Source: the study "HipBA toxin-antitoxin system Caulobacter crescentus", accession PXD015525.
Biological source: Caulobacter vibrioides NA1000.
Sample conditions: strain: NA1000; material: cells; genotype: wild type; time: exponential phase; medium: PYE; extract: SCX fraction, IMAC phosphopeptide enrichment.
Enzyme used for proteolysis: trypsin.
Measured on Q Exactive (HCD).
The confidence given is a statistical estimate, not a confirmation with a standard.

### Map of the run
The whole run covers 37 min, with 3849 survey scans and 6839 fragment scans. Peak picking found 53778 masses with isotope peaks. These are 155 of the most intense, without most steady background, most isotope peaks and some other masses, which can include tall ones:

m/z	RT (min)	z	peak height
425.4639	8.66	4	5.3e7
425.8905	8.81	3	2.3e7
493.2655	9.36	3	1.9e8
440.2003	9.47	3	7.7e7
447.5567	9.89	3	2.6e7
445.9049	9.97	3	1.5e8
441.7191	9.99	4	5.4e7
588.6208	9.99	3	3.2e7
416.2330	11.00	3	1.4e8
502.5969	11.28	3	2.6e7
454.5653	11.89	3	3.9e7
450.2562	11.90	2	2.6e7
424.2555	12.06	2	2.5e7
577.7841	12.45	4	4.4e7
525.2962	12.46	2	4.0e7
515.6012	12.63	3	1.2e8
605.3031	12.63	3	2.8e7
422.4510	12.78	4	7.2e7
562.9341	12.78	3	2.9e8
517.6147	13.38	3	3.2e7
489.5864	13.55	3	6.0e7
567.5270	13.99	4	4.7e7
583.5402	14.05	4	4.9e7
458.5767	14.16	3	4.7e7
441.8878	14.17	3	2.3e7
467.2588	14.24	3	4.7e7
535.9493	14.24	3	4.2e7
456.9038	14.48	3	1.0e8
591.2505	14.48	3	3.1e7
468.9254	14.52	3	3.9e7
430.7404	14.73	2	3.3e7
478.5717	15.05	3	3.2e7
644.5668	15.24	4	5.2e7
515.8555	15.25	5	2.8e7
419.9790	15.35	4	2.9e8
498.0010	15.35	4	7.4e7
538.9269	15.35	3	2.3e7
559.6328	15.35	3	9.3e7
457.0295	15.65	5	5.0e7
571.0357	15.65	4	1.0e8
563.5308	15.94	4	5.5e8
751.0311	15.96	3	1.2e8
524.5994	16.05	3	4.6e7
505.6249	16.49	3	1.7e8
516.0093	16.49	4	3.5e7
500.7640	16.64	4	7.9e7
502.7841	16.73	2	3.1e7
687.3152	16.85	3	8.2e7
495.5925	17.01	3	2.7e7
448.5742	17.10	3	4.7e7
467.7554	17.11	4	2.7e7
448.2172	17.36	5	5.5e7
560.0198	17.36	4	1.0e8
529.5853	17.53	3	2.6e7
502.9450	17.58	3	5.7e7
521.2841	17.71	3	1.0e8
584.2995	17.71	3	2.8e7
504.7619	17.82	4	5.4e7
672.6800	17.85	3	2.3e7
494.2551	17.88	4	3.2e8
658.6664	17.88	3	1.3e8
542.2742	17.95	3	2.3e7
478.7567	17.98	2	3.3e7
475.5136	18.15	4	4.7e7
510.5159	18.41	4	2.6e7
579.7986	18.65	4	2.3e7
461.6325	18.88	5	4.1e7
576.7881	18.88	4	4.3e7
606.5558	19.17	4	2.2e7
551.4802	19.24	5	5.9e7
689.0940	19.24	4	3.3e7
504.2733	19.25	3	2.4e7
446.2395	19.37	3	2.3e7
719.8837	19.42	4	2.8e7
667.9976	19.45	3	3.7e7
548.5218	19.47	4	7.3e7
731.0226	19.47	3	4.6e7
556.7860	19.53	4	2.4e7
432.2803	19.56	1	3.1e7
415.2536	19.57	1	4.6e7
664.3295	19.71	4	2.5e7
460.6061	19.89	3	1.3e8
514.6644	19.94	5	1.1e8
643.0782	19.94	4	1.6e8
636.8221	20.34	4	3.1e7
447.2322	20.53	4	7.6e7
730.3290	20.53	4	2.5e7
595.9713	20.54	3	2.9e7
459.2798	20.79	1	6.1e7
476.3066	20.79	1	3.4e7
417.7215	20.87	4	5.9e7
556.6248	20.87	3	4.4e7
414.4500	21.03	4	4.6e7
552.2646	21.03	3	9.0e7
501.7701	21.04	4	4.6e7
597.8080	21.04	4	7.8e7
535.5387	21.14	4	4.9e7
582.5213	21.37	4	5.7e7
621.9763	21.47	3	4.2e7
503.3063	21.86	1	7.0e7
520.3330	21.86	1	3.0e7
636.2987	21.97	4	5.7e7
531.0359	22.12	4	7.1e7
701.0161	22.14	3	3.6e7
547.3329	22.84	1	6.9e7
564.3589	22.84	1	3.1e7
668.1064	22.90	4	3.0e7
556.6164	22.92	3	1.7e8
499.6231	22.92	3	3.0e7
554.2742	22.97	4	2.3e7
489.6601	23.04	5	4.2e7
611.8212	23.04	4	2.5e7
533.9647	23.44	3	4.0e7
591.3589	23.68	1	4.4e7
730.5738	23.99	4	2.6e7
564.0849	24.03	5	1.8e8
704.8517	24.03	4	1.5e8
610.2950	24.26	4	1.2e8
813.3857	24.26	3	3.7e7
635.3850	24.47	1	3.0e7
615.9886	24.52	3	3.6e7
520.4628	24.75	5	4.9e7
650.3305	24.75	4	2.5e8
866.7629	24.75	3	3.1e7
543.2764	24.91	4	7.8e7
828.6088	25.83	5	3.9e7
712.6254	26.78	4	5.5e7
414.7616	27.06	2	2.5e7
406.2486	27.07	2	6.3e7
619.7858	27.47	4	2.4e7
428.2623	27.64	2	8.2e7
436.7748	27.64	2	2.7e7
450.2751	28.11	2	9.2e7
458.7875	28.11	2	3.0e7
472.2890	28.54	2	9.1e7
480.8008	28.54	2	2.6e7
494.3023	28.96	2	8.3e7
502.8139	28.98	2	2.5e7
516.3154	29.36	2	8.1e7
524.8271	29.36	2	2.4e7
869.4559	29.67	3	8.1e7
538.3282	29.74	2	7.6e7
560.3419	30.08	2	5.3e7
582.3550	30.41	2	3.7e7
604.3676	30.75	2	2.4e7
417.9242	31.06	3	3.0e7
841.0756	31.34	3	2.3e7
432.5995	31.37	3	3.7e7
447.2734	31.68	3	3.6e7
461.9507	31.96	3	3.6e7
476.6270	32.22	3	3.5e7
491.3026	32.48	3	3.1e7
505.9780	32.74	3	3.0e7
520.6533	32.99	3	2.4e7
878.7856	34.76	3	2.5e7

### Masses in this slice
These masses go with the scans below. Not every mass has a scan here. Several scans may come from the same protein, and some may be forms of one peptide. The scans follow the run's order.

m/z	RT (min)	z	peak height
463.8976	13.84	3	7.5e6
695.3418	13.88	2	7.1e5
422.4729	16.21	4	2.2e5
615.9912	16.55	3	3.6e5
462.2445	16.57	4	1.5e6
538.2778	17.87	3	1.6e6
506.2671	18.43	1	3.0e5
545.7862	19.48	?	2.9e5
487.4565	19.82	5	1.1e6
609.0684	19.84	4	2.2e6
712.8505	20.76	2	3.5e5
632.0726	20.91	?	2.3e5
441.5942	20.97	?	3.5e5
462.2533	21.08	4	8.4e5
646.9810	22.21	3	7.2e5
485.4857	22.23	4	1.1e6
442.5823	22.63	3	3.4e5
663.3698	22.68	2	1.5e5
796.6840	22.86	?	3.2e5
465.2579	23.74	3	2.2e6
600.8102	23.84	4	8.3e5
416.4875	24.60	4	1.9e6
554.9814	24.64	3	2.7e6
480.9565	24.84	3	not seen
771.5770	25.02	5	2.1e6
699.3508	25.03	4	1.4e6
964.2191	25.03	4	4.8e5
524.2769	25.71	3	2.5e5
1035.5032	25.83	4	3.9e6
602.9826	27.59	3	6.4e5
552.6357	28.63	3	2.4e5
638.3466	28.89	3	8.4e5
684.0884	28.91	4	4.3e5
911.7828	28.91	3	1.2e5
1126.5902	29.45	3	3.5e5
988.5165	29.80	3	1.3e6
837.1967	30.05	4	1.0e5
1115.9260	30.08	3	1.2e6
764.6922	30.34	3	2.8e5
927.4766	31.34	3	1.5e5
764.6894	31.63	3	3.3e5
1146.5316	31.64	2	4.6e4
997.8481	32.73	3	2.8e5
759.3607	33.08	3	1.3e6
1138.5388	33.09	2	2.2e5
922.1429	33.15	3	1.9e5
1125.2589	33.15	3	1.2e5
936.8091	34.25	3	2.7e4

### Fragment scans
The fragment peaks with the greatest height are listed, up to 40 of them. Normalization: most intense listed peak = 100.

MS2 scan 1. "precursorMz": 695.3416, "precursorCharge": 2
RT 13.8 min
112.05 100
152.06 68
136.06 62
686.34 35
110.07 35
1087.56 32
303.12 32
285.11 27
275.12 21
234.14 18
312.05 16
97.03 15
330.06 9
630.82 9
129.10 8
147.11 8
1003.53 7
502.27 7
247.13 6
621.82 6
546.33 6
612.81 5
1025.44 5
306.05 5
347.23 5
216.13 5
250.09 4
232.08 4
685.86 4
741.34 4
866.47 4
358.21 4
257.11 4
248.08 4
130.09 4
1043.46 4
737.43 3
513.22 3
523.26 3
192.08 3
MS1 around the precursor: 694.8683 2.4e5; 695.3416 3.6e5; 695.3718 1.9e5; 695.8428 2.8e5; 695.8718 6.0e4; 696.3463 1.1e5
Peak labels:
y1 +K	147.11
y2 +S	234.14
y3 +I	347.23
y5 +AQ	546.33
y10	1087.56
y11^2 +H	612.81
b2 +(+27.99)-HH	303.12
b9	1043.46
y1-H2O	129.10
y1-NH3	130.09
y2-H2O	216.13
b2-H2O	285.11
b9-H2O	1025.44
b9-H2O^2	513.22
a2	275.12
p-H2O^2	686.34
Imm-H	110.07
Shortlist:
- (+27.99)-HHPEVTDAQISK, 90%
From: Conserved hypothetical cytosolic protein (CCNA_03401, A0A0H3CET9)

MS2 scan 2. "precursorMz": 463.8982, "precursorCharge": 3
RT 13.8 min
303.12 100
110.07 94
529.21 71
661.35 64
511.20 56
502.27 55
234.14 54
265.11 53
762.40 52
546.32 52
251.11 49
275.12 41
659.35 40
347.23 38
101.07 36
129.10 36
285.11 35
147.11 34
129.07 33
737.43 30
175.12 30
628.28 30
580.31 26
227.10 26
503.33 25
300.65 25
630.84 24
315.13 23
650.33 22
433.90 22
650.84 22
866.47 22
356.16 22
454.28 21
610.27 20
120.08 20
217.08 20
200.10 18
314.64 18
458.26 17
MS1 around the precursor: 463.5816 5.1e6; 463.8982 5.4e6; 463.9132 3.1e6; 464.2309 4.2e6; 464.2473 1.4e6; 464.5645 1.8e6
Same neutral mass as scan 1, at another charge and at about the same time. Shared peaks include that scan's b2, y1, y2, y3 and y5.
Peak labels:
y1 +K	147.11
y2 +S	234.14
y3 +I	347.23
y5 +AQ	546.32
y6 +D	661.35
y7 +T	762.40
b2 +(+27.99)-HH	303.12
b4 +PE	529.21
b4^2	265.11
b5 +V	628.28
b5^2	314.64
y1-H2O	129.10
y4-NH3	458.26
b2-H2O	285.11
b4-H2O	511.20
b5-H2O	610.27
b6-H2O^2	356.16
a2	275.12
int. AQ	200.10
int. TD	217.08
int. PE	227.10
Imm-Q	101.07
Imm-H	110.07
Shortlist:
- (+27.99)-HHPEVTDAQISK, 85%
- something unlisted, 15%
From: Conserved hypothetical cytosolic protein (CCNA_03401, A0A0H3CET9)

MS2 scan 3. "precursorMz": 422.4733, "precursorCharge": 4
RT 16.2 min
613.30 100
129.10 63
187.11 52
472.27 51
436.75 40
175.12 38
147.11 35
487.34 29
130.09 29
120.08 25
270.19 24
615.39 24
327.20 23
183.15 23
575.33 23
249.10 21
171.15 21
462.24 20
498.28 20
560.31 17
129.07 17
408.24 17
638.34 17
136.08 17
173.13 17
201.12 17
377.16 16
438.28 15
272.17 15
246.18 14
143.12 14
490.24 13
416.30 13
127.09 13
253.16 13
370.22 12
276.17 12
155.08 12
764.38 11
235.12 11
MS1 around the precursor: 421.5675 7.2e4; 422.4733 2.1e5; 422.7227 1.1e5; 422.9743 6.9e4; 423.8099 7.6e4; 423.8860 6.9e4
Peak labels:
y1 +K	147.11
y3 +LR	416.30
y4 +A	487.34
y5 +Q	615.39
y7^2 +AE	408.24
y8^2 +G	436.75
y9^2 +A	472.27
b4	370.22
b6 +AG	498.28
b7 +D	613.30
y1-H2O	129.10
y1-NH3	130.09
Shortlist:
- ARAAAGDMAGAEQALRK, 99%
From: Cytochrome c-type biogenesis protein ccmI (CCNA_02850, A0A0H3CBP2)

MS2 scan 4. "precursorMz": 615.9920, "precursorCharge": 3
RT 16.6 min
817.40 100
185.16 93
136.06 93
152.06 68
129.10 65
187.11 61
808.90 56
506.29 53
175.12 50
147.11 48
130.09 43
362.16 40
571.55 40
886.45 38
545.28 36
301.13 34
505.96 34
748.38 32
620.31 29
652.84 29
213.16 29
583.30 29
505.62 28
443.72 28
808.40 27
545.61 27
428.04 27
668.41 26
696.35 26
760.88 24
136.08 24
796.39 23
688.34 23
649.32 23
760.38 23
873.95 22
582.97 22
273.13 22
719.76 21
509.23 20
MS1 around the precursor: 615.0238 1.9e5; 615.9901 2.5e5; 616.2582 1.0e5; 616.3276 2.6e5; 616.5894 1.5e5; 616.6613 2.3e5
Peak labels:
y1 +R	175.12
y10^2	652.84
y11^2 +S	696.35
y12^2 +Q	760.38
y13^2 +N	817.40
y14^2 +I	873.95
y14^3	582.97
b2 +VI	213.16
y13-H2O^2	808.40
y13-NH3^2	808.90
a2	185.16
y14^3 M+1	583.30
y12^2 M+1	760.88
Shortlist:
- VINQSPFVRDETRER, 90%
From: LacI-family transcriptional regulator (CCNA_01556, A0A0H3C7Q7)

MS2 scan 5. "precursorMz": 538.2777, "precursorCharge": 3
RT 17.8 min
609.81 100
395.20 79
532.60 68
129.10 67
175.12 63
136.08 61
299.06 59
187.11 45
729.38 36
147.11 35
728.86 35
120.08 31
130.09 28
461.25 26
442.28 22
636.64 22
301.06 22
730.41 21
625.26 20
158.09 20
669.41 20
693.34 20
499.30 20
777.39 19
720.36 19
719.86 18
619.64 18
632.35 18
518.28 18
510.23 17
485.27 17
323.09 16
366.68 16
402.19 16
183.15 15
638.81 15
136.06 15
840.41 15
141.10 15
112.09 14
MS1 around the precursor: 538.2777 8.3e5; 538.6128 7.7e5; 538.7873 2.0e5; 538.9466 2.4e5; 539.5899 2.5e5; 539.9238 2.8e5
Peak labels:
y1 +R	175.12
y3 +YG	395.20
y4 +D	510.23
y5 +D	625.26
y11^2	693.34
y12^2 +A	728.86
b4	442.28
b6 +LN	669.41
b10^2	609.81
b12^2 +YG	719.86
y1-NH3	158.09
p-NH3^3	532.60
Imm-R-NH3	112.09
Imm-Y	136.08
b12^2 M+1	720.36
Shortlist:
- RALTLNYRDDYGR, 99%
From: Alpha2 macroglobulin domain-containing extracellular protein (CCNA_03686, A0A0H3CDR9)

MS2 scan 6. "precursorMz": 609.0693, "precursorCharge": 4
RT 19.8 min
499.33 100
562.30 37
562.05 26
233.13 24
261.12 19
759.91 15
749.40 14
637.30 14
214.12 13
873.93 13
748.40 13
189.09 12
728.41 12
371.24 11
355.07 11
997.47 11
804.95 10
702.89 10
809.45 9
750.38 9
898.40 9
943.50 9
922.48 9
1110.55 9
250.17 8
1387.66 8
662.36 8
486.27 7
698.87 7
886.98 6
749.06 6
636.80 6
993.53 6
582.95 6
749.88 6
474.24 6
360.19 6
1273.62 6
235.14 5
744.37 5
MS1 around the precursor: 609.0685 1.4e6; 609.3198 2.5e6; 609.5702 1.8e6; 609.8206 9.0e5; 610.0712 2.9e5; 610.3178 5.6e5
Peak labels:
y4	499.33
y4^2	250.17
y8^2	486.27
y12^2	698.87
y13^2 +V	748.40
y14^2 +L	804.95
y16^2 +NY	943.50
y17^3 +V	662.36
y19^3 +PY	749.06
y19^4	562.05
b2 +TS	189.09
int. PYV	360.19
int. PYVN	474.24
int. PYVNY	637.30
int. PYVNYL	750.38
y19^4 M+1	562.30
y19^3 M+1	749.40
Shortlist:
- TSPYVNYLVGRPDNKDDPRVK, 90%
From: Lipoprotein (CCNA_02747, A0A0H3CD03)

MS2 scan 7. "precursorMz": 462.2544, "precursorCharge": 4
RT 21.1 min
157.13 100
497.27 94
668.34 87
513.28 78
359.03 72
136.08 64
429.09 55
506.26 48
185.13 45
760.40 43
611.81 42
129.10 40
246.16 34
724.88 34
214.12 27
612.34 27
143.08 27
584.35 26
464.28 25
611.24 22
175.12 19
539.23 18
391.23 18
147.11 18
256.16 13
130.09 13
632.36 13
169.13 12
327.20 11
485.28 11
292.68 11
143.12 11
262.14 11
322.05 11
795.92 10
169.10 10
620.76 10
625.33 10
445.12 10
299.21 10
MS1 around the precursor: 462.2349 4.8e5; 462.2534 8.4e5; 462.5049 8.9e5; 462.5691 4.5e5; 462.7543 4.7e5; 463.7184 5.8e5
Peak labels:
y1 +R	175.12
y2 +A	246.16
y6^2	391.23
y8^2 +PD	497.27
y11^2 +LND	668.34
y12^2 +I	724.88
y13^2 +A	760.40
y14^2 +A	795.92
b2 +AL	185.13
b3 +A	256.16
b4 +A	327.20
a2	157.13
a4	299.21
int. AA	143.08
int. AAA	214.12
Shortlist:
- ALAAAILNDPDRHLEAR, 99%
From: AraC-family transcriptional regulator (CCNA_01857, A0A0H3CAH0)

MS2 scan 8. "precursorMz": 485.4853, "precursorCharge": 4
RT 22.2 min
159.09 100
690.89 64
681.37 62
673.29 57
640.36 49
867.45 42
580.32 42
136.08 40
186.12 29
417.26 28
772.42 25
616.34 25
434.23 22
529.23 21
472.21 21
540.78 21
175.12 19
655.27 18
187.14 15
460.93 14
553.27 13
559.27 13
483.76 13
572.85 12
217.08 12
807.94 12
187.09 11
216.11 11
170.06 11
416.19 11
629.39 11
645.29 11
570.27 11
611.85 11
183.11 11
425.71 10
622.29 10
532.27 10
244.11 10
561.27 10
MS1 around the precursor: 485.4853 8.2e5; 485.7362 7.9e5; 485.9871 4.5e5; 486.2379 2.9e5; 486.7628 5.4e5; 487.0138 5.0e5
Peak labels:
y4	417.26
y5 +Y	580.32
y6 +T	681.37
y7 +W	867.45
y7^2	434.23
y8^2 +V	483.76
y9^2 +N	540.78
b4	472.21
b5 +G	529.23
b7 +SG	673.29
y7-NH3^2	425.71
y9-NH3^2	532.27
b7-H2O	655.27
int. GW-CO	216.11
int. GW	244.11
Imm-Y	136.08
Imm-W	159.09
Shortlist:
- AREDGSGWNVWTYGGRK, 99%
From: Imidazole glycerol phosphate synthase subunit HisF (hisF, B8GW15)

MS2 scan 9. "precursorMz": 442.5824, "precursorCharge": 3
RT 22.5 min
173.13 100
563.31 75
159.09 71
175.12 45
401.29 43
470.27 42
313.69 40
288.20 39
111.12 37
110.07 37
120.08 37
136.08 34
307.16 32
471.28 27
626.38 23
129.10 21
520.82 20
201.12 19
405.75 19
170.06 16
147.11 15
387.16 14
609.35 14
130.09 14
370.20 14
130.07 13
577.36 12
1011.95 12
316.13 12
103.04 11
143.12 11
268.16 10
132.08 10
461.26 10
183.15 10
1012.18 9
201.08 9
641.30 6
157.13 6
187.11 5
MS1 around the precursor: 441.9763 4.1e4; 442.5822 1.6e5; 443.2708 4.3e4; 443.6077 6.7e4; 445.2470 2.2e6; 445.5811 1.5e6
Peak labels:
y1 +R	175.12
y5	626.38
y5^2	313.69
y7^2 +AL	405.75
y8^2 +E	470.27
y9^2 +W	563.31
b2 +SL	201.12
y5-NH3	609.35
y8-H2O^2	461.26
a2	173.13
int. EA	201.08
int. WE	316.13
int. WEA	387.16
Imm-W	159.09
Shortlist:
- SLWEALPPTRR, 95%
From: UDP-N-acetylmuramoyl-tripeptide--D-alanyl-D-alanine ligase (murF, A0A0H3C9K8)

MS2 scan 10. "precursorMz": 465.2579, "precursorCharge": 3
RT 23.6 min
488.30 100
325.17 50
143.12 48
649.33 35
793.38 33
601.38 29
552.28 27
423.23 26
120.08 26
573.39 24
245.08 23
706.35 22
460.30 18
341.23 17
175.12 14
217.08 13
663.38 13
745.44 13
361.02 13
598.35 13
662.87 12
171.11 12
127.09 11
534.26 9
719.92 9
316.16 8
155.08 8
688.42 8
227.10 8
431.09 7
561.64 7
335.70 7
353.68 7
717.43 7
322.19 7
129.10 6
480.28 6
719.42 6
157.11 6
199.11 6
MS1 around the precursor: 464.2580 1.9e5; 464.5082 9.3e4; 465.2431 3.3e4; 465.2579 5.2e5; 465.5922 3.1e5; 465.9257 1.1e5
Peak labels:
y1 +R	175.12
y2 +F	322.19
y3 +T	423.23
y4 +E	552.28
y5 +P	649.33
y5^2	325.17
y6 +G	706.35
y6^2	353.68
y7 +S	793.38
b3 +RIA	341.23
b4 +F	488.30
b5 +I	601.38
b6 +S	688.42
b7 +G	745.44
y1-H2O	157.11
y4-H2O	534.26
y5-H2O^2	316.16
b2-NH3^2	127.09
b6-H2O^2	335.70
a4	460.30
a5	573.39
int. GP	155.08
int. PE-CO	199.11
int. PE	227.10
Imm-F	120.08
Shortlist:
- RIAFISGPETFR, 99%
From: LacI-family transcriptional regulator (CCNA_01556, A0A0H3C7Q7)

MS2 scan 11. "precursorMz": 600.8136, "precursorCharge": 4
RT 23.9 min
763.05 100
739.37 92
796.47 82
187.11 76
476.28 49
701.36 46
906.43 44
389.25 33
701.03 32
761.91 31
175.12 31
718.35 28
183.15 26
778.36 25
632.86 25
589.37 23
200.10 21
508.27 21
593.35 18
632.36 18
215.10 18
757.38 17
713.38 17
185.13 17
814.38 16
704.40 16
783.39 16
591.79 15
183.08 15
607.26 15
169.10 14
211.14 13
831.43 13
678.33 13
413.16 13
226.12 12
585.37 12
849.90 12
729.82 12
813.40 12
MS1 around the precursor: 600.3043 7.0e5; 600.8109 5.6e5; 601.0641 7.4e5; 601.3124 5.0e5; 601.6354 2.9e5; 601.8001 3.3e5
Peak labels:
y1 +R	175.12
y3 +TL	389.25
y4 +S	476.28
y5 +L	589.37
y6 +D	704.40
y18^3	701.03
y19^3 +D	739.37
y20^3 +A	763.05
b2 +LA	185.13
b14^2	813.40
b16^2 +AD	906.43
int. QA	200.10
y18^3 M+1	701.36
Shortlist:
- LADQAGWREREIEAADLSTLR, 99%
From: Molybdopterin converting factor, small subunit (moaD, A0A0H3C533)

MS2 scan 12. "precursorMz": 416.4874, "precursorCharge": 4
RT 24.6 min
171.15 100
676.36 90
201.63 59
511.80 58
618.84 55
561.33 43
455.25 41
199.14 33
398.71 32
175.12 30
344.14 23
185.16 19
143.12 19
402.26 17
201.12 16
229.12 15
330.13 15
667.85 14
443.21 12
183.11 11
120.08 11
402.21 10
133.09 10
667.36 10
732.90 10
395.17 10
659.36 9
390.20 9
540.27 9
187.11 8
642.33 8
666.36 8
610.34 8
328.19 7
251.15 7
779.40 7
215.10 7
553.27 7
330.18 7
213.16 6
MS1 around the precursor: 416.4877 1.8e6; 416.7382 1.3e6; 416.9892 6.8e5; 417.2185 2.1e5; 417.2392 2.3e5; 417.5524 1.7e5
Peak labels:
y1 +R	175.12
y3 +AR	402.26
y3^2	201.63
y6 +AAD	659.36
y6^2	330.18
y7^2 +H	398.71
y8^2 +L	455.25
y9^2 +L	511.80
y10^2 +V	561.33
y11^2 +D	618.84
y12^2 +D	676.36
y13^2 +L	732.90
b2 +VV	199.14
y6-NH3	642.33
y7-NH3	779.40
y7-NH3^2	390.20
y11-NH3^2	610.34
y12-H2O^2	667.36
y12-NH3^2	667.85
a2	171.15
int. VL-CO	185.16
int. DV-CO	187.11
int. LD-CO	201.12
int. VL	213.16
int. DV	215.10
int. LD	229.12
int. LH	251.15
int. VLD	328.19
int. DDV	330.13
int. LDD	344.14
int. HAAD	395.17
int. VLDD	443.21
Shortlist:
- VVLDDVLLHAADARR, 99%
From: DNA gyrase subunit B (gyrB, B8GXQ0)

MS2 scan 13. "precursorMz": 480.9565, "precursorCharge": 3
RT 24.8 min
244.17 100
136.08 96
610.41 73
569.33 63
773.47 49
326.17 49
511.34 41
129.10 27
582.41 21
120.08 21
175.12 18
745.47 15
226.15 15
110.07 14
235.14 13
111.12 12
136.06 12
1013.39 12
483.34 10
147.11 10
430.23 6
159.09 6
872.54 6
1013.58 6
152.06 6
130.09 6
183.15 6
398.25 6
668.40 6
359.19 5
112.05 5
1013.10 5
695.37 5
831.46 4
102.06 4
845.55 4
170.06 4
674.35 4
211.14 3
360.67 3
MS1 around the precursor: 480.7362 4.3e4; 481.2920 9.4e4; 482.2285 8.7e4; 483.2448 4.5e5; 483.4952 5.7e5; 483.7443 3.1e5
Peak labels:
y1 +K	147.11
y2 +P	244.17
y3 +D	359.19
y5 +PI	569.33
y6 +V	668.40
y7 +Y	831.46
b4	398.25
b5 +L	511.34
b6 +V	610.41
b7 +Y	773.47
b8 +V	872.54
y1-H2O	129.10
y1-NH3	130.09
y2-H2O	226.15
a5	483.34
a6	582.41
a7	745.47
int. PI-CO	183.15
int. PI	211.14
int. PID	326.17
Imm-Y	136.08
Shortlist:
- RALGLVYVPIDPK, 99%
From: Alpha2 macroglobulin domain-containing extracellular protein (CCNA_03686, A0A0H3CDR9)

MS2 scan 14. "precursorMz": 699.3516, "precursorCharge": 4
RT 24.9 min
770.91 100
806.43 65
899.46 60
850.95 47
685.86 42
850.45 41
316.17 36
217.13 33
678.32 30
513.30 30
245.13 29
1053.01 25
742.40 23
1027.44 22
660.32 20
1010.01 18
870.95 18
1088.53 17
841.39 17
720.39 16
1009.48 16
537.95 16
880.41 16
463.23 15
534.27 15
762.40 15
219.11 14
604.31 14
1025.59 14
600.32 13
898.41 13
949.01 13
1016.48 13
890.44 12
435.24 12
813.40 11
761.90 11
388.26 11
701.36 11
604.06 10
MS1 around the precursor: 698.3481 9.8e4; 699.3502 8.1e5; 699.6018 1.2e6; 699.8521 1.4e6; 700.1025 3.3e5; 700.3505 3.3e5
Peak labels:
y3 +LQK	388.26
y9	1025.59
y9^2	513.30
y12^2 +TED	685.86
y13^2 +L	742.40
y14^2 +G	770.91
y15^2 +A	806.43
y15^3	537.95
y16^2 +E	870.95
y17^2 +G	899.46
y19^2 +GY	1009.48
y20^2 +S	1053.01
y21^2 +A	1088.53
y14-H2O^2	761.90
y14-NH3^2	762.40
y17-H2O^2	890.44
int. PF-CO	217.13
int. FA	219.11
int. PF	245.13
int. PFA	316.17
int. PFAF	463.23
int. PFAFA	534.27
Shortlist:
- GVPFAFASGYGEAGLTEDHRGSTVLQK, 90%
From: Single domain receiver protein MrrA (mrrA, A0A0H3CCE3)

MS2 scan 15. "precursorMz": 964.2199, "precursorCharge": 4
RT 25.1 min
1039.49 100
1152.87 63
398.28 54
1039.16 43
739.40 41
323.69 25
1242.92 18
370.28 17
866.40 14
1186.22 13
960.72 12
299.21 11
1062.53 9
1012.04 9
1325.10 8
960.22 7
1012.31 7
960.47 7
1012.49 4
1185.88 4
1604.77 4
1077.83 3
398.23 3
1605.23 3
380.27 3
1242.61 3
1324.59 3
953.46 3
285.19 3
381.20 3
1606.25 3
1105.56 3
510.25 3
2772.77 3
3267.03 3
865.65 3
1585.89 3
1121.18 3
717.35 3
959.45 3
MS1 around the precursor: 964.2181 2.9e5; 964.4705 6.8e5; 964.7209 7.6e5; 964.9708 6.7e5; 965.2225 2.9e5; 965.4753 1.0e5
Peak labels:
y5^2	323.69
y6^2 +D	381.20
y8^2 +EE	510.25
y14^2	866.40
y23^2	1324.59
y27^3	1039.16
y30^3 +PED	1152.87
y31^3 +V	1185.88
y33^3 +GI	1242.61
b3 +KGI	299.21
b4 +V	398.28
b7 +PED	739.40
b29^2	1604.77
b4-H2O	380.27
a4	370.28
y27^3 M+1	1039.49
y31^3 M+1	1186.22
y23^2 M+1	1325.10
Shortlist:
- KGIVPEDPTLRPASEAGQFEPEVEEEEEDFRAPR, 90%
From: Conserved hypothetical cytosolic protein (CCNA_03401, A0A0H3CET9)

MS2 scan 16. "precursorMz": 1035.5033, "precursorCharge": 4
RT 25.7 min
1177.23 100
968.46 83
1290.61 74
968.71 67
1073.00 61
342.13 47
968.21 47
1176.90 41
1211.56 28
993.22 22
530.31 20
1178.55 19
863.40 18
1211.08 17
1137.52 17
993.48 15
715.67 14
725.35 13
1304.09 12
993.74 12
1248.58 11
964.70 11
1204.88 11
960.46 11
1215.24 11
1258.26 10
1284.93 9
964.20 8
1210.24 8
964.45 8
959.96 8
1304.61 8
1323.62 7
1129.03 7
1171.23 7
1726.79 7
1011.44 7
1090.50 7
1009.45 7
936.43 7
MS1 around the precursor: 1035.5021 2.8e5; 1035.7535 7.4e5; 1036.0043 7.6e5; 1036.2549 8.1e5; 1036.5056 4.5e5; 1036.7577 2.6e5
Peak labels:
y9^2	530.31
y16^2	959.96
y18^2 +PE	1073.00
y18^3	715.67
y19^2 +E	1137.52
y20^2 +F	1211.08
y31^3	1176.90
y32^3 +D	1215.24
y33^3 +E	1258.26
y34^3 +P	1290.61
y34^4	968.21
y35^3 +V	1323.62
y19-NH3^2	1129.03
int. PED	342.13
y16^2 M+1	960.46
y34^4 M+1	968.46
y34^4 M+2	968.71
y31^3 M+1	1177.23
Shortlist:
- GIVPEDPTLRPASEAGQFEPEVEEEEEDFRAPRGDLK, 90%
From: Conserved hypothetical cytosolic protein (CCNA_03401, A0A0H3CET9)

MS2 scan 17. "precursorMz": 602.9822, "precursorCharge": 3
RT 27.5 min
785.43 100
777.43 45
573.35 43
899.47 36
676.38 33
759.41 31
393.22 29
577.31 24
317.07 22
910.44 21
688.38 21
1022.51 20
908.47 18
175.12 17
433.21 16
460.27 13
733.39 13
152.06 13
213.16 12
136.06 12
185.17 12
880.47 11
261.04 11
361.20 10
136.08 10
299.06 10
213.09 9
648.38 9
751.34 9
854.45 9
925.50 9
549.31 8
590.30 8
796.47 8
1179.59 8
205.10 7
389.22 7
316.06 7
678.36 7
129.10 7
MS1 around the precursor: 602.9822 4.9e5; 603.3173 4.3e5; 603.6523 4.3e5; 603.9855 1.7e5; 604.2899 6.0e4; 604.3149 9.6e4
Peak labels:
y1 +R	175.12
y2 +W	361.20
y3 +V	460.27
y4 +L	573.35
y5 +D	688.38
y6 +P	785.43
y6^2	393.22
y7 +N	899.47
b5	577.31
b6 +V	676.38
b7 +T	777.43
b7^2	389.22
b8 +M	908.47
b9 +N	1022.51
b7-H2O	759.41
a5	549.31
a6	648.38
a8	880.47
int. IV-CO	185.17
int. PD	213.09
int. IV	213.16
Imm-Y	136.08
Shortlist:
- GRYSIVTMNPDLVWR, 99%
From: Anthranilate synthase component 1 (trpE, A0A0H3C9J6)

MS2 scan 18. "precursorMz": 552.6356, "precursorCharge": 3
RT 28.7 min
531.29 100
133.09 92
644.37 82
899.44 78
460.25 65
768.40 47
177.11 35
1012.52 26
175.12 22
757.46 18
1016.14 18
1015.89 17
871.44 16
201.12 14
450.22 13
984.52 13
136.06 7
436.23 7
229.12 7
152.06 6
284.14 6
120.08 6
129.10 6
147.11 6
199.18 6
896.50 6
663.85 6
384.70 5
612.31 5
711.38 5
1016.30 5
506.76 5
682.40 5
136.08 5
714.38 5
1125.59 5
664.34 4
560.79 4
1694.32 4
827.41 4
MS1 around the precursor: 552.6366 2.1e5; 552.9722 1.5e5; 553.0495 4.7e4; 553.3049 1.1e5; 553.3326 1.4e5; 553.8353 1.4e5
Peak labels:
y1 +R	175.12
y4 +GLD	460.25
y5 +A	531.29
y6 +L	644.37
y7 +I	757.46
b6	612.31
b7 +V	711.38
b8 +G	768.40
b8^2	384.70
b9 +M	899.44
b9^2	450.22
b10 +I	1012.52
b10^2	506.76
b11 +L	1125.59
a9	871.44
a10	984.52
int. LD-CO	201.12
int. LD	229.12
Shortlist:
- TPDRAAVGMILAGLDR, 99%
From: Gamma-glutamyl phosphate reductase (proA, Q9A2X6)

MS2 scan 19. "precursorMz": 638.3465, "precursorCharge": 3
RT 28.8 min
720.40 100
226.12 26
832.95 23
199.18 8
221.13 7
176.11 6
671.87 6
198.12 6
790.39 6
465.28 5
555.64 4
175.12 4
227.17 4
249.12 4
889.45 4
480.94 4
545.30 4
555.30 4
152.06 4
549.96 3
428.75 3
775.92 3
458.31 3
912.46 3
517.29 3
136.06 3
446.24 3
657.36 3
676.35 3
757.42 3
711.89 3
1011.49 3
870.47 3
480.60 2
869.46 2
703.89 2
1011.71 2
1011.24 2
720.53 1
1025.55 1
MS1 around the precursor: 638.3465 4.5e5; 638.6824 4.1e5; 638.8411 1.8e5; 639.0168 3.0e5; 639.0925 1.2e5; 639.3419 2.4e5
Peak labels:
y1 +R	175.12
y4 +LVA	458.31
y8^2	465.28
y13^2	671.87
y14^2 +P	720.40
y16^2 +PQ	832.95
y16^3	555.64
b2 +FT	249.12
b9	869.46
y14-NH3^2	711.89
y15-NH3^2	775.92
a2	221.13
int. PQ-CO	198.12
int. PQ	226.12
Shortlist:
- FTPQPGGALDSLRDLVAR, 90%
From: Anthranilate synthase component 1 (trpE, A0A0H3C9J6)

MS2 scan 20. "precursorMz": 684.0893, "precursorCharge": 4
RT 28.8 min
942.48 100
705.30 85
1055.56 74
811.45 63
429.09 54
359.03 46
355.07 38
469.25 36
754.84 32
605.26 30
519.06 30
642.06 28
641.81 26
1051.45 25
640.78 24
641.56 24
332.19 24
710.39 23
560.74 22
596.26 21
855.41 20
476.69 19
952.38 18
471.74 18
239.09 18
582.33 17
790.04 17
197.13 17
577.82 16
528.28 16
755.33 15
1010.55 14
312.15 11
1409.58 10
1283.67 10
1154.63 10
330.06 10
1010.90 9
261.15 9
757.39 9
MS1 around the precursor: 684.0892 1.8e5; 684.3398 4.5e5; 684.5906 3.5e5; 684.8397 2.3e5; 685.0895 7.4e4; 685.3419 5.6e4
Peak labels:
y3 +GGK	261.15
y4 +A	332.19
y5 +H	469.25
y6 +L	582.33
y7 +Q	710.39
y8 +T	811.45
y9 +M	942.48
y9^2	471.74
y10 +I	1055.56
y10^2	528.28
y11 +V	1154.63
y11^2	577.82
y12 +E	1283.67
y25^4	641.56
int. PVD	312.15
y25^4 M+1	641.81
y25^4 M+2	642.06
Shortlist:
- GIPVDMHEGEGVSAAEVIMTQLHAGGK, 90%
From: DNA gyrase subunit B (gyrB, B8GXQ0)

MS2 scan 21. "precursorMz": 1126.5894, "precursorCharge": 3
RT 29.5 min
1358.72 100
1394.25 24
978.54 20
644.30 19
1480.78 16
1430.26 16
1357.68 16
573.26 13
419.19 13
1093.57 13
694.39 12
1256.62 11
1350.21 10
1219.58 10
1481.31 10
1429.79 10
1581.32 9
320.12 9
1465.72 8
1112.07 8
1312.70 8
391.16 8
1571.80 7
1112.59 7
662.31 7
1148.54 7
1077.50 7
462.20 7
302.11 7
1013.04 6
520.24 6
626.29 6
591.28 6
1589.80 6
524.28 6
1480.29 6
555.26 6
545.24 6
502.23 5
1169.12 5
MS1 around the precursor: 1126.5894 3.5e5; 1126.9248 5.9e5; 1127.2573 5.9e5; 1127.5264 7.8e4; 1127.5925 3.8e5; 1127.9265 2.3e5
Peak labels:
y4	524.28
y6 +GL	694.39
y9 +NGL	978.54
y10 +D	1093.57
y11 +Y	1256.62
y12 +T	1357.68
y14 +TL	1571.80
y25^2	1358.72
y26^2 +A	1394.25
y28^2 +TA	1480.29
b3 +TVW(+31.99)	419.19
b4 +T	520.24
b5 +A	591.28
b6 +A	662.31
b12	1312.70
y25-NH3^2	1350.21
b4-H2O	502.23
b5-H2O	573.26
b6-H2O	644.30
int. W(+31.99)T-H2O	302.11
int. W(+31.99)T	320.12
int. W(+31.99)TA	391.16
int. W(+31.99)TAA	462.20
Shortlist:
- TVW(+31.99)TAAPGQVLRPNSPVTLTYDNGLGLTFTR, 35%
- something unlisted, 65%
From: Membrane protein insertase YidC (yidC, B8H1E8), if the peptide is right

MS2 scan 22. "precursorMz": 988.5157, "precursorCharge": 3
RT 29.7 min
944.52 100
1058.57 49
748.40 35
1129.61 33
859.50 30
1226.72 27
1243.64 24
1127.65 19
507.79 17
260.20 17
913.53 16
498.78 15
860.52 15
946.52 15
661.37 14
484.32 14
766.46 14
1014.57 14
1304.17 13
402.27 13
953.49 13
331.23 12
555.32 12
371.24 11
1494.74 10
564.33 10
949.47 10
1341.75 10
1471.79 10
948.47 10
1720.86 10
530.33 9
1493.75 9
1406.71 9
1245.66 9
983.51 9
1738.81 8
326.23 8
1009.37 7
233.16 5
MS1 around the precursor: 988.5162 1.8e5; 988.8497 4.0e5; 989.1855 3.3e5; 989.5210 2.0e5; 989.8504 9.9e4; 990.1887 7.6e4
Peak labels:
y2 +LK	260.20
y3 +A	331.23
y4 +A	402.27
y5 +Q	530.33
y6 +M	661.37
y7 +S	748.40
y9 +PV	944.52
y10 +N	1058.57
y11 +A	1129.61
y12 +N	1243.64
y13 +Y	1406.71
y14 +S	1493.75
b3 +TIR	371.24
b4 +I	484.32
b8	766.46
b9 +F	913.53
b10 +T	1014.57
b10^2	507.79
b11 +L	1127.65
b11^2	564.33
b12 +V	1226.72
b13 +D	1341.75
b18^2	953.49
b10-H2O^2	498.78
b11-H2O^2	555.32
y14 M+1	1494.74
Shortlist:
- TIRIPGGAFTLVDESYNANPVSMQAALK, 99%
From: UDP-N-acetylmuramoyl-tripeptide--D-alanyl-D-alanine ligase (murF, A0A0H3C9K8)

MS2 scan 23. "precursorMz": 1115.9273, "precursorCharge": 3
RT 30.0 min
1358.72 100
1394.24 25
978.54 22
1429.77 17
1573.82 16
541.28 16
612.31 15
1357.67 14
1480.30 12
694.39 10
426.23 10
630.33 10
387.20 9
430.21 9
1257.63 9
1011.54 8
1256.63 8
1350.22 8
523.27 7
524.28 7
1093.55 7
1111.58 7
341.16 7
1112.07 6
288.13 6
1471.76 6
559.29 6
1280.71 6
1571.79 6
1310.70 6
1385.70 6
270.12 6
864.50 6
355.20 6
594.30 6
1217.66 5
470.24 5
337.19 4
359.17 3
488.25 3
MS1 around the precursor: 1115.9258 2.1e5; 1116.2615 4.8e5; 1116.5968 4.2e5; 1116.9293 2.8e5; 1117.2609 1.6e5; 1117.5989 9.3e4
Peak labels:
y4	524.28
y6 +GL	694.39
y8 +GL	864.50
y9 +N	978.54
y10 +D	1093.55
y11 +Y	1256.63
y12 +T	1357.67
y14 +TL	1571.79
y20^2	1111.58
y22^2 +VL	1217.66
y25^2 +PGQ	1358.72
y26^2 +A	1394.24
y27^2 +A	1429.77
y28^2 +T	1480.30
b3 +TVW	387.20
b4 +T	488.25
b5 +A	559.29
b6 +A	630.33
b10	1011.54
b12 +LR	1280.71
y25-NH3^2	1350.22
y26-NH3^2	1385.70
y28-NH3^2	1471.76
b4-H2O	470.24
b5-H2O	541.28
b6-H2O	612.31
int. WT-H2O	270.12
int. WT	288.13
int. WTAA	430.21
y11 M+1	1257.63
Shortlist:
- TVWTAAPGQVLRPNSPVTLTYDNGLGLTFTR, 98%
From: Membrane protein insertase YidC (yidC, B8H1E8)

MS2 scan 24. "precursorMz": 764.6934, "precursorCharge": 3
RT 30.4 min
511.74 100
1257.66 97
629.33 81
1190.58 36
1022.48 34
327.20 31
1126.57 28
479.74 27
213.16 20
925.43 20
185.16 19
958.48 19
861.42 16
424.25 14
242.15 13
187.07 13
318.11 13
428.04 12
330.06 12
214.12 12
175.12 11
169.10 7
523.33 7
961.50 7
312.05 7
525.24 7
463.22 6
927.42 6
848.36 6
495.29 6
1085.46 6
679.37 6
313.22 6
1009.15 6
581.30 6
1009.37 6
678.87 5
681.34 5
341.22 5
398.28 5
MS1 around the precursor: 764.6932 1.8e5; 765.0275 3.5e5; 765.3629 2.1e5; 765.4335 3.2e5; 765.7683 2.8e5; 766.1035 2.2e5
Peak labels:
y1 +R	175.12
y5	681.34
y7 +PM(+15.99)	925.43
y7^2	463.22
y8 +P	1022.48
y8^2	511.74
y10 +PA	1190.58
b2 +GE	187.07
b3 +M	318.11
y8-CH4SO	958.48
y8-CH4SO^2	479.74
y10-CH4SO	1126.57
b11-NH3	1085.46
int. PGNAQL	581.30
Shortlist:
- GEMFGPGNAQLPAPPM(+15.99)LMFDR, 80%
- GEMFGPGNAQLPAPPMLM(+15.99)FDR, 10%
From: 3-hydroxydecanoyl-[acyl-carrier-protein] dehydratase (fabA, B8GVZ8)

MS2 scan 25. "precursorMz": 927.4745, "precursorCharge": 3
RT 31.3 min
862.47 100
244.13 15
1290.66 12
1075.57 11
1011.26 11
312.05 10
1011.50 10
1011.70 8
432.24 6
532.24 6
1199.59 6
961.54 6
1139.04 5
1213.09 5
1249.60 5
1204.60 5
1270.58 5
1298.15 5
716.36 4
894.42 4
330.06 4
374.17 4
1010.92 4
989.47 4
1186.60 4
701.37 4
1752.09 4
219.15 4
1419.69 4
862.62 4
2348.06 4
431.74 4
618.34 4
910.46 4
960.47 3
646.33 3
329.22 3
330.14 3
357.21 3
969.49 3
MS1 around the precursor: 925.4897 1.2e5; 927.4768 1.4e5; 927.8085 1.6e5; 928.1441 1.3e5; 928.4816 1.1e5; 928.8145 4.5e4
Peak labels:
y6	618.34
y8 +PF	862.47
y8^2	431.74
y9 +V	961.54
y10 +N	1075.57
y12 +SQ	1290.66
b3 +SVG	244.13
b4 +L	357.21
b12	1249.60
y11-NH3	1186.60
a4	329.22
int. SQN	330.14
int. PFE	374.17
int. PFESA	532.24
Shortlist:
- SVGLGLM(+15.99)GFHSFLQSQNVPFESALAK, 90%
From: Ribonucleoside-diphosphate reductase (CCNA_03607, A0A0H3CC10)

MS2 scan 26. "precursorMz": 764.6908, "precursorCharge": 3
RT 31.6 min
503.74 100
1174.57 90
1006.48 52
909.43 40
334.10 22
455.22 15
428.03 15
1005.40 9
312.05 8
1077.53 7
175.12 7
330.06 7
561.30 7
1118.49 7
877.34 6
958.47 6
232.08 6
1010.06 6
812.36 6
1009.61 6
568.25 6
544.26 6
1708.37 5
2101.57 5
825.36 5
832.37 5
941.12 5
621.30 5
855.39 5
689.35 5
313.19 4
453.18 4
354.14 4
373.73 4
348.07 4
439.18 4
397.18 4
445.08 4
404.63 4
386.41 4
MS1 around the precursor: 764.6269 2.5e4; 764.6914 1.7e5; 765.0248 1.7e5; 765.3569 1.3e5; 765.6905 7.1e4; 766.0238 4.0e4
Peak labels:
y1 +R	175.12
y4 +MFD	568.25
y6 +ML	812.36
y7 +P	909.43
y7^2	455.22
y8 +P	1006.48
y8^2	503.74
y9 +A	1077.53
y10 +P	1174.57
b3 +GEM(+15.99)	334.10
b9	877.34
b10 +Q	1005.40
b11 +L	1118.49
int. AQL	313.19
Shortlist:
- GEM(+15.99)FGPGNAQLPAPPMLMFDR, 99%
From: 3-hydroxydecanoyl-[acyl-carrier-protein] dehydratase (fabA, B8GVZ8)

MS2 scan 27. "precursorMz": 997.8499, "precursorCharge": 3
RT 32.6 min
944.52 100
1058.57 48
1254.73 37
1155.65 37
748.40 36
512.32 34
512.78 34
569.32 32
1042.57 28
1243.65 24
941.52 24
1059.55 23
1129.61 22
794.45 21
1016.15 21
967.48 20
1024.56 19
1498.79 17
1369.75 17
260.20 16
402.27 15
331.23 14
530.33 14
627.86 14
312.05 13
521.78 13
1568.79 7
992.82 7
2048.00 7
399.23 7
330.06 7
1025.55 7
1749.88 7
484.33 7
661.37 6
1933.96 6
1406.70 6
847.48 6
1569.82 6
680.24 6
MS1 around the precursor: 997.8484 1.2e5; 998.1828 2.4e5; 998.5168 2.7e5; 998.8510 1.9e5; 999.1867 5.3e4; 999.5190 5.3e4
Compared with scan 22, this peptide measures about 28.00 Da heavier. Shared peaks include scan 22's y5, y6, y7, y9, y10, y11, y12 and y13. Shifted by that mass: scan 22's b3 to 399.23, b4 to 512.32, b8 to 794.45, b9 to 941.52, b10 to 1042.57.
Peak labels:
y2 +LK	260.20
y3 +A	331.23
y4 +A	402.27
y5 +Q	530.33
y6 +M	661.37
y7 +S	748.40
y8 +V	847.48
y9 +P	944.52
y10 +N	1058.57
y11 +A	1129.61
y12 +N	1243.65
y13 +Y	1406.70
b3 +(+27.99)-TIR	399.23
b4 +I	512.32
b8	794.45
b9 +F	941.52
b10 +T	1042.57
b10^2	521.78
b11 +L	1155.65
b12 +V	1254.73
b12^2	627.86
b13 +D	1369.75
b14 +E	1498.79
b18	1933.96
b18^2	967.48
b19 +N	2048.00
b10-H2O	1024.56
b10-NH3	1025.55
b10-H2O^2	512.78
b11-H2O^2	569.32
b15-NH3	1568.79
a4	484.33
Shortlist:
- (+27.99)-TIRIPGGAFTLVDESYNANPVSMQAALK, 80%
- something unlisted, 20%
From: UDP-N-acetylmuramoyl-tripeptide--D-alanyl-D-alanine ligase (murF, A0A0H3C9K8), if the peptide is right

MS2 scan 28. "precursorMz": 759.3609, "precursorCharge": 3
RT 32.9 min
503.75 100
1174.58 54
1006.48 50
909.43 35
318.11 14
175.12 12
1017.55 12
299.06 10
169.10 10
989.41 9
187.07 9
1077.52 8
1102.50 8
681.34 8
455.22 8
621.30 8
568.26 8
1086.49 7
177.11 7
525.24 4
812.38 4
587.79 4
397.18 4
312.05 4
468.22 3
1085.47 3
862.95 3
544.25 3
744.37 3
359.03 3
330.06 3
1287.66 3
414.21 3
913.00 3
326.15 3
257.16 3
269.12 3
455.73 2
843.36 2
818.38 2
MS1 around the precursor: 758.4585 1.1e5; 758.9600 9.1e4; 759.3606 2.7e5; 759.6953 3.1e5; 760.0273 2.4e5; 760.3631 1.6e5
Relative to scan 26, this peptide measures about 15.99 Da lighter. The peaks in common include that scan's y4, y6, y7, y7^2, y8, y8^2, y9 and y10. Shifted by that mass: scan 26's b3 to 318.11, b10 to 989.41, b11 to 1102.50.
Peak labels:
y1 +R	175.12
y4 +MFD	568.26
y5 +L	681.34
y6 +M	812.38
y7 +P	909.43
y7^2	455.22
y8 +P	1006.48
y8^2	503.75
y9 +A	1077.52
y10 +P	1174.58
y10^2	587.79
y11 +L	1287.66
b2 +GE	187.07
b3 +M	318.11
b10	989.41
b11 +L	1102.50
b11-NH3	1085.47
int. PA	169.10
int. PGN	269.12
int. GPGN	326.15
int. PGNAQ	468.22
Shortlist:
- GEMFGPGNAQLPAPPMLMFDR, 99%
From: 3-hydroxydecanoyl-[acyl-carrier-protein] dehydratase (fabA, B8GVZ8)

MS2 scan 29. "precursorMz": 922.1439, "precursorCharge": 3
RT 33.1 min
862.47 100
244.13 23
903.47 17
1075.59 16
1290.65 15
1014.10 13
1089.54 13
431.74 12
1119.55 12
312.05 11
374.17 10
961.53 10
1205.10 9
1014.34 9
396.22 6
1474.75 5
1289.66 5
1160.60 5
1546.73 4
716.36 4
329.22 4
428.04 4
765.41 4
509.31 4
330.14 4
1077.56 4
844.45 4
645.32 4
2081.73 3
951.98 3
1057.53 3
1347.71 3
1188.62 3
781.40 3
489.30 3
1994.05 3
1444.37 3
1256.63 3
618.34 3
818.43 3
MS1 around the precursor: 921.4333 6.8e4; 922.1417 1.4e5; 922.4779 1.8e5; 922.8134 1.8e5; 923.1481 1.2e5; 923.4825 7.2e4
Compared with scan 25, this peptide measures about 15.99 Da lighter. Shared peaks include that scan's b3, y6, y8^2, y9, y10 and y12.
Peak labels:
y5	489.30
y6 +E	618.34
y7 +F	765.41
y8^2 +P	431.74
y9 +V	961.53
y10 +N	1075.59
y12 +SQ	1290.65
y20^2	1119.55
y24^2	1289.66
b3 +SVG	244.13
b14	1474.75
b15^2 +S	781.40
b18^2 +QNV	951.98
b5-H2O	396.22
b6-H2O	509.31
b9-H2O	844.45
int. SQN	330.14
int. PFE	374.17
int. PFESAL	645.32
Shortlist:
- SVGLGLMGFHSFLQSQNVPFESALAK, 90%
From: Ribonucleoside-diphosphate reductase (CCNA_03607, A0A0H3CC10)

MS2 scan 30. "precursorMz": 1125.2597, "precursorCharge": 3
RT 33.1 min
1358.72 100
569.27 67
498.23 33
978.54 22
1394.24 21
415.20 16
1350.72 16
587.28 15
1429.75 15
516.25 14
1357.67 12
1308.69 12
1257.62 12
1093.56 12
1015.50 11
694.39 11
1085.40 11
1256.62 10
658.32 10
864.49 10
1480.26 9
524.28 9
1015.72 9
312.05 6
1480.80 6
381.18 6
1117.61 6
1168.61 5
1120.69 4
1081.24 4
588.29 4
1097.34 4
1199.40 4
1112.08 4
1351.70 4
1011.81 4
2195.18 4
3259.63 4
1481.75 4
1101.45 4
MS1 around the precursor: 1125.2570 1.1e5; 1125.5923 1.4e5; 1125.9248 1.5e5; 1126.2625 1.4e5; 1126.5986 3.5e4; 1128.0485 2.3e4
Peak labels:
y4	524.28
y6 +GL	694.39
y8 +GL	864.49
y9 +N	978.54
y10 +D	1093.56
y11 +Y	1256.62
y12 +T	1357.67
y25^2	1358.72
y26^2 +A	1394.24
y27^2 +A	1429.75
y28^2 +T	1480.26
b3 +(+27.99)-TVW	415.20
b4 +T	516.25
b5 +A	587.28
b6 +A	658.32
b12	1308.69
b4-H2O	498.23
b5-H2O	569.27
y11 M+1	1257.62
Shortlist:
- (+27.99)-TVWTAAPGQVLRPNSPVTLTYDNGLGLTFTR, 40%
- something unlisted, 60%
From: Membrane protein insertase YidC (yidC, B8H1E8), if the peptide is right

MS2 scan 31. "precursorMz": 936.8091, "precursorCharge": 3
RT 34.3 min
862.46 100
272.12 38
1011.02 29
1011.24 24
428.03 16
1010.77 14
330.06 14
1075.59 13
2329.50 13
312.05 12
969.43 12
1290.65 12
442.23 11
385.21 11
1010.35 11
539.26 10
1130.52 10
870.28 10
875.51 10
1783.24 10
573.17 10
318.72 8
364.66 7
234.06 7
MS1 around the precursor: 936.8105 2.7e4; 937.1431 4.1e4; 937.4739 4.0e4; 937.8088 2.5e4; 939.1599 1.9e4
Peak labels:
y8	862.46
y10 +NV	1075.59
y12 +SQ	1290.65
b3 +(+27.99)-SVG	272.12
b4 +L	385.21
b5 +G	442.23
b11	1130.52
Shortlist:
- (+27.99)-SVGLGLM(+15.99)GFHSFLQSQNVPFESALAK, 40%
- something unlisted, 60%
From: Ribonucleoside-diphosphate reductase (CCNA_03607, A0A0H3CC10), if the peptide is right

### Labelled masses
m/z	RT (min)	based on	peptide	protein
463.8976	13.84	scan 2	(+27.99)-HHPEVTDAQISK	Conserved hypothetical cytosolic protein (A0A0H3CET9)
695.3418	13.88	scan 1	(+27.99)-HHPEVTDAQISK	Conserved hypothetical cytosolic protein (A0A0H3CET9)
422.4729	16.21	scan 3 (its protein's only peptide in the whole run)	ARAAAGDMAGAEQALRK	Cytochrome c-type biogenesis protein ccmI (A0A0H3CBP2) (rests on one peptide)
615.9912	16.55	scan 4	VINQSPFVRDETRER	LacI-family transcriptional regulator (A0A0H3C7Q7)
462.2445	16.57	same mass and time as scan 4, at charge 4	VINQSPFVRDETRER	LacI-family transcriptional regulator (A0A0H3C7Q7)
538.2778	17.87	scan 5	RALTLNYRDDYGR	Alpha2 macroglobulin domain-containing extracellular protein (A0A0H3CDR9)
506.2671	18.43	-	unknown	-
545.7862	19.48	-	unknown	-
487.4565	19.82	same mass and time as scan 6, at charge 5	TSPYVNYLVGRPDNKDDPRVK	Lipoprotein (A0A0H3CD03)
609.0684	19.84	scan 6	TSPYVNYLVGRPDNKDDPRVK	Lipoprotein (A0A0H3CD03)
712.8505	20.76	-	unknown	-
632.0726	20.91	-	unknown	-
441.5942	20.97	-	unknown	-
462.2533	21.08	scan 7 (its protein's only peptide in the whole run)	ALAAAILNDPDRHLEAR	AraC-family transcriptional regulator (A0A0H3CAH0) (rests on one peptide)
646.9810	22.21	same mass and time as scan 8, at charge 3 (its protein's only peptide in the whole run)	AREDGSGWNVWTYGGRK	hisF (rests on one peptide)
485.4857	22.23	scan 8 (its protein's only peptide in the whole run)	AREDGSGWNVWTYGGRK	hisF (rests on one peptide)
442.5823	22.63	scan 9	SLWEALPPTRR	murF
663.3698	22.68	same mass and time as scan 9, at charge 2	SLWEALPPTRR	murF
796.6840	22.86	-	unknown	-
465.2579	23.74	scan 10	RIAFISGPETFR	LacI-family transcriptional regulator (A0A0H3C7Q7)
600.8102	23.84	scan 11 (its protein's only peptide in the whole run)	LADQAGWREREIEAADLSTLR	moaD (rests on one peptide)
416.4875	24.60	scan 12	VVLDDVLLHAADARR	gyrB
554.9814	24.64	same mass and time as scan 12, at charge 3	VVLDDVLLHAADARR	gyrB
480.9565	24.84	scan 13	RALGLVYVPIDPK	Alpha2 macroglobulin domain-containing extracellular protein (A0A0H3CDR9)
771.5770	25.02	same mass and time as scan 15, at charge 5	KGIVPEDPTLRPASEAGQFEPEVEEEEEDFRAPR	Conserved hypothetical cytosolic protein (A0A0H3CET9)
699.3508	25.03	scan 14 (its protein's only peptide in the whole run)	GVPFAFASGYGEAGLTEDHRGSTVLQK	mrrA (rests on one peptide)
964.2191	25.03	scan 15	KGIVPEDPTLRPASEAGQFEPEVEEEEEDFRAPR	Conserved hypothetical cytosolic protein (A0A0H3CET9)
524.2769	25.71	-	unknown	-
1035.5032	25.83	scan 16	GIVPEDPTLRPASEAGQFEPEVEEEEEDFRAPRGDLK	Conserved hypothetical cytosolic protein (A0A0H3CET9)
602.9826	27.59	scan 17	GRYSIVTMNPDLVWR	trpE
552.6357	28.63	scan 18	TPDRAAVGMILAGLDR	proA
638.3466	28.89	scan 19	FTPQPGGALDSLRDLVAR	trpE
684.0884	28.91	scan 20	GIPVDMHEGEGVSAAEVIMTQLHAGGK	gyrB
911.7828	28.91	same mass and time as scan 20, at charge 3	GIPVDMHEGEGVSAAEVIMTQLHAGGK	gyrB
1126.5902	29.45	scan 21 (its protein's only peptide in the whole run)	TVW(+31.99)TAAPGQVLRPNSPVTLTYDNGLGLTFTR (only a guess)	yidC, if the peptide is right (rests on one peptide)
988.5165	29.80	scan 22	TIRIPGGAFTLVDESYNANPVSMQAALK	murF
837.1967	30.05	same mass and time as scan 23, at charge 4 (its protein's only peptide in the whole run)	TVWTAAPGQVLRPNSPVTLTYDNGLGLTFTR	yidC (rests on one peptide)
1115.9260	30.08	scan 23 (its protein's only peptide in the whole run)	TVWTAAPGQVLRPNSPVTLTYDNGLGLTFTR	yidC (rests on one peptide)
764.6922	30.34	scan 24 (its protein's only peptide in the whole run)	GEMFGPGNAQLPAPPM(+15.99)LMFDR (site uncertain)	fabA (rests on one peptide)
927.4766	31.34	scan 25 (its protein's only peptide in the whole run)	SVGLGLM(+15.99)GFHSFLQSQNVPFESALAK	Ribonucleoside-diphosphate reductase (A0A0H3CC10) (rests on one peptide)
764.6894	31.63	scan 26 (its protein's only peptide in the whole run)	GEM(+15.99)FGPGNAQLPAPPMLMFDR	fabA (rests on one peptide)
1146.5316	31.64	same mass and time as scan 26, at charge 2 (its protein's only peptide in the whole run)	GEM(+15.99)FGPGNAQLPAPPMLMFDR	fabA (rests on one peptide)
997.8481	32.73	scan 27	(+27.99)-TIRIPGGAFTLVDESYNANPVSMQAALK (uncertain)	murF, if the peptide is right
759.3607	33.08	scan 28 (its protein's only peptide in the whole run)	GEMFGPGNAQLPAPPMLMFDR	fabA (rests on one peptide)
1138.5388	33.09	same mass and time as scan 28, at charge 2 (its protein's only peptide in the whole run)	GEMFGPGNAQLPAPPMLMFDR	fabA (rests on one peptide)
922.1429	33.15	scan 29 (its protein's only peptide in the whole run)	SVGLGLMGFHSFLQSQNVPFESALAK	Ribonucleoside-diphosphate reductase (A0A0H3CC10) (rests on one peptide)
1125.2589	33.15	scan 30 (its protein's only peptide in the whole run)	(+27.99)-TVWTAAPGQVLRPNSPVTLTYDNGLGLTFTR (only a guess)	yidC, if the peptide is right (rests on one peptide)
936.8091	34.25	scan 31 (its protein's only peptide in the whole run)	(+27.99)-SVGLGLM(+15.99)GFHSFLQSQNVPFESALAK (only a guess)	Ribonucleoside-diphosphate reductase (A0A0H3CC10), if the peptide is right (rests on one peptide)

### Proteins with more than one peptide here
- Scans 1, 2, 15 and 16: 3 peptides of Conserved hypothetical cytosolic protein (CCNA_03401, A0A0H3CET9). These scans cover residues 114-125 and 182-219 of its 237 residues.
- Scans 4 and 10: 2 peptides of LacI-family transcriptional regulator (CCNA_01556, A0A0H3C7Q7). These scans cover residues 44-58 and 203-214 of its 357 residues.
- Scans 5 and 13: 2 peptides of Alpha2 macroglobulin domain-containing extracellular protein (CCNA_03686, A0A0H3CDR9). These scans cover residues 889-901 and 966-978 of its 1686 residues.
- Scans 9 and 22: 2 peptides of UDP-N-acetylmuramoyl-tripeptide--D-alanyl-D-alanine ligase (murF, A0A0H3C9K8). These scans cover residues 322-349 and 402-412 of its 462 residues. Scan 27 may belong here too.
- Scans 12 and 20: 2 peptides of DNA gyrase subunit B (gyrB, B8GXQ0). These scans cover residues 82-108 and 677-691 of its 805 residues.
- Scans 17 and 19: 2 peptides of Anthranilate synthase component 1 (trpE, A0A0H3C9J6). These scans cover residues 60-74 and 93-110 of its 513 residues.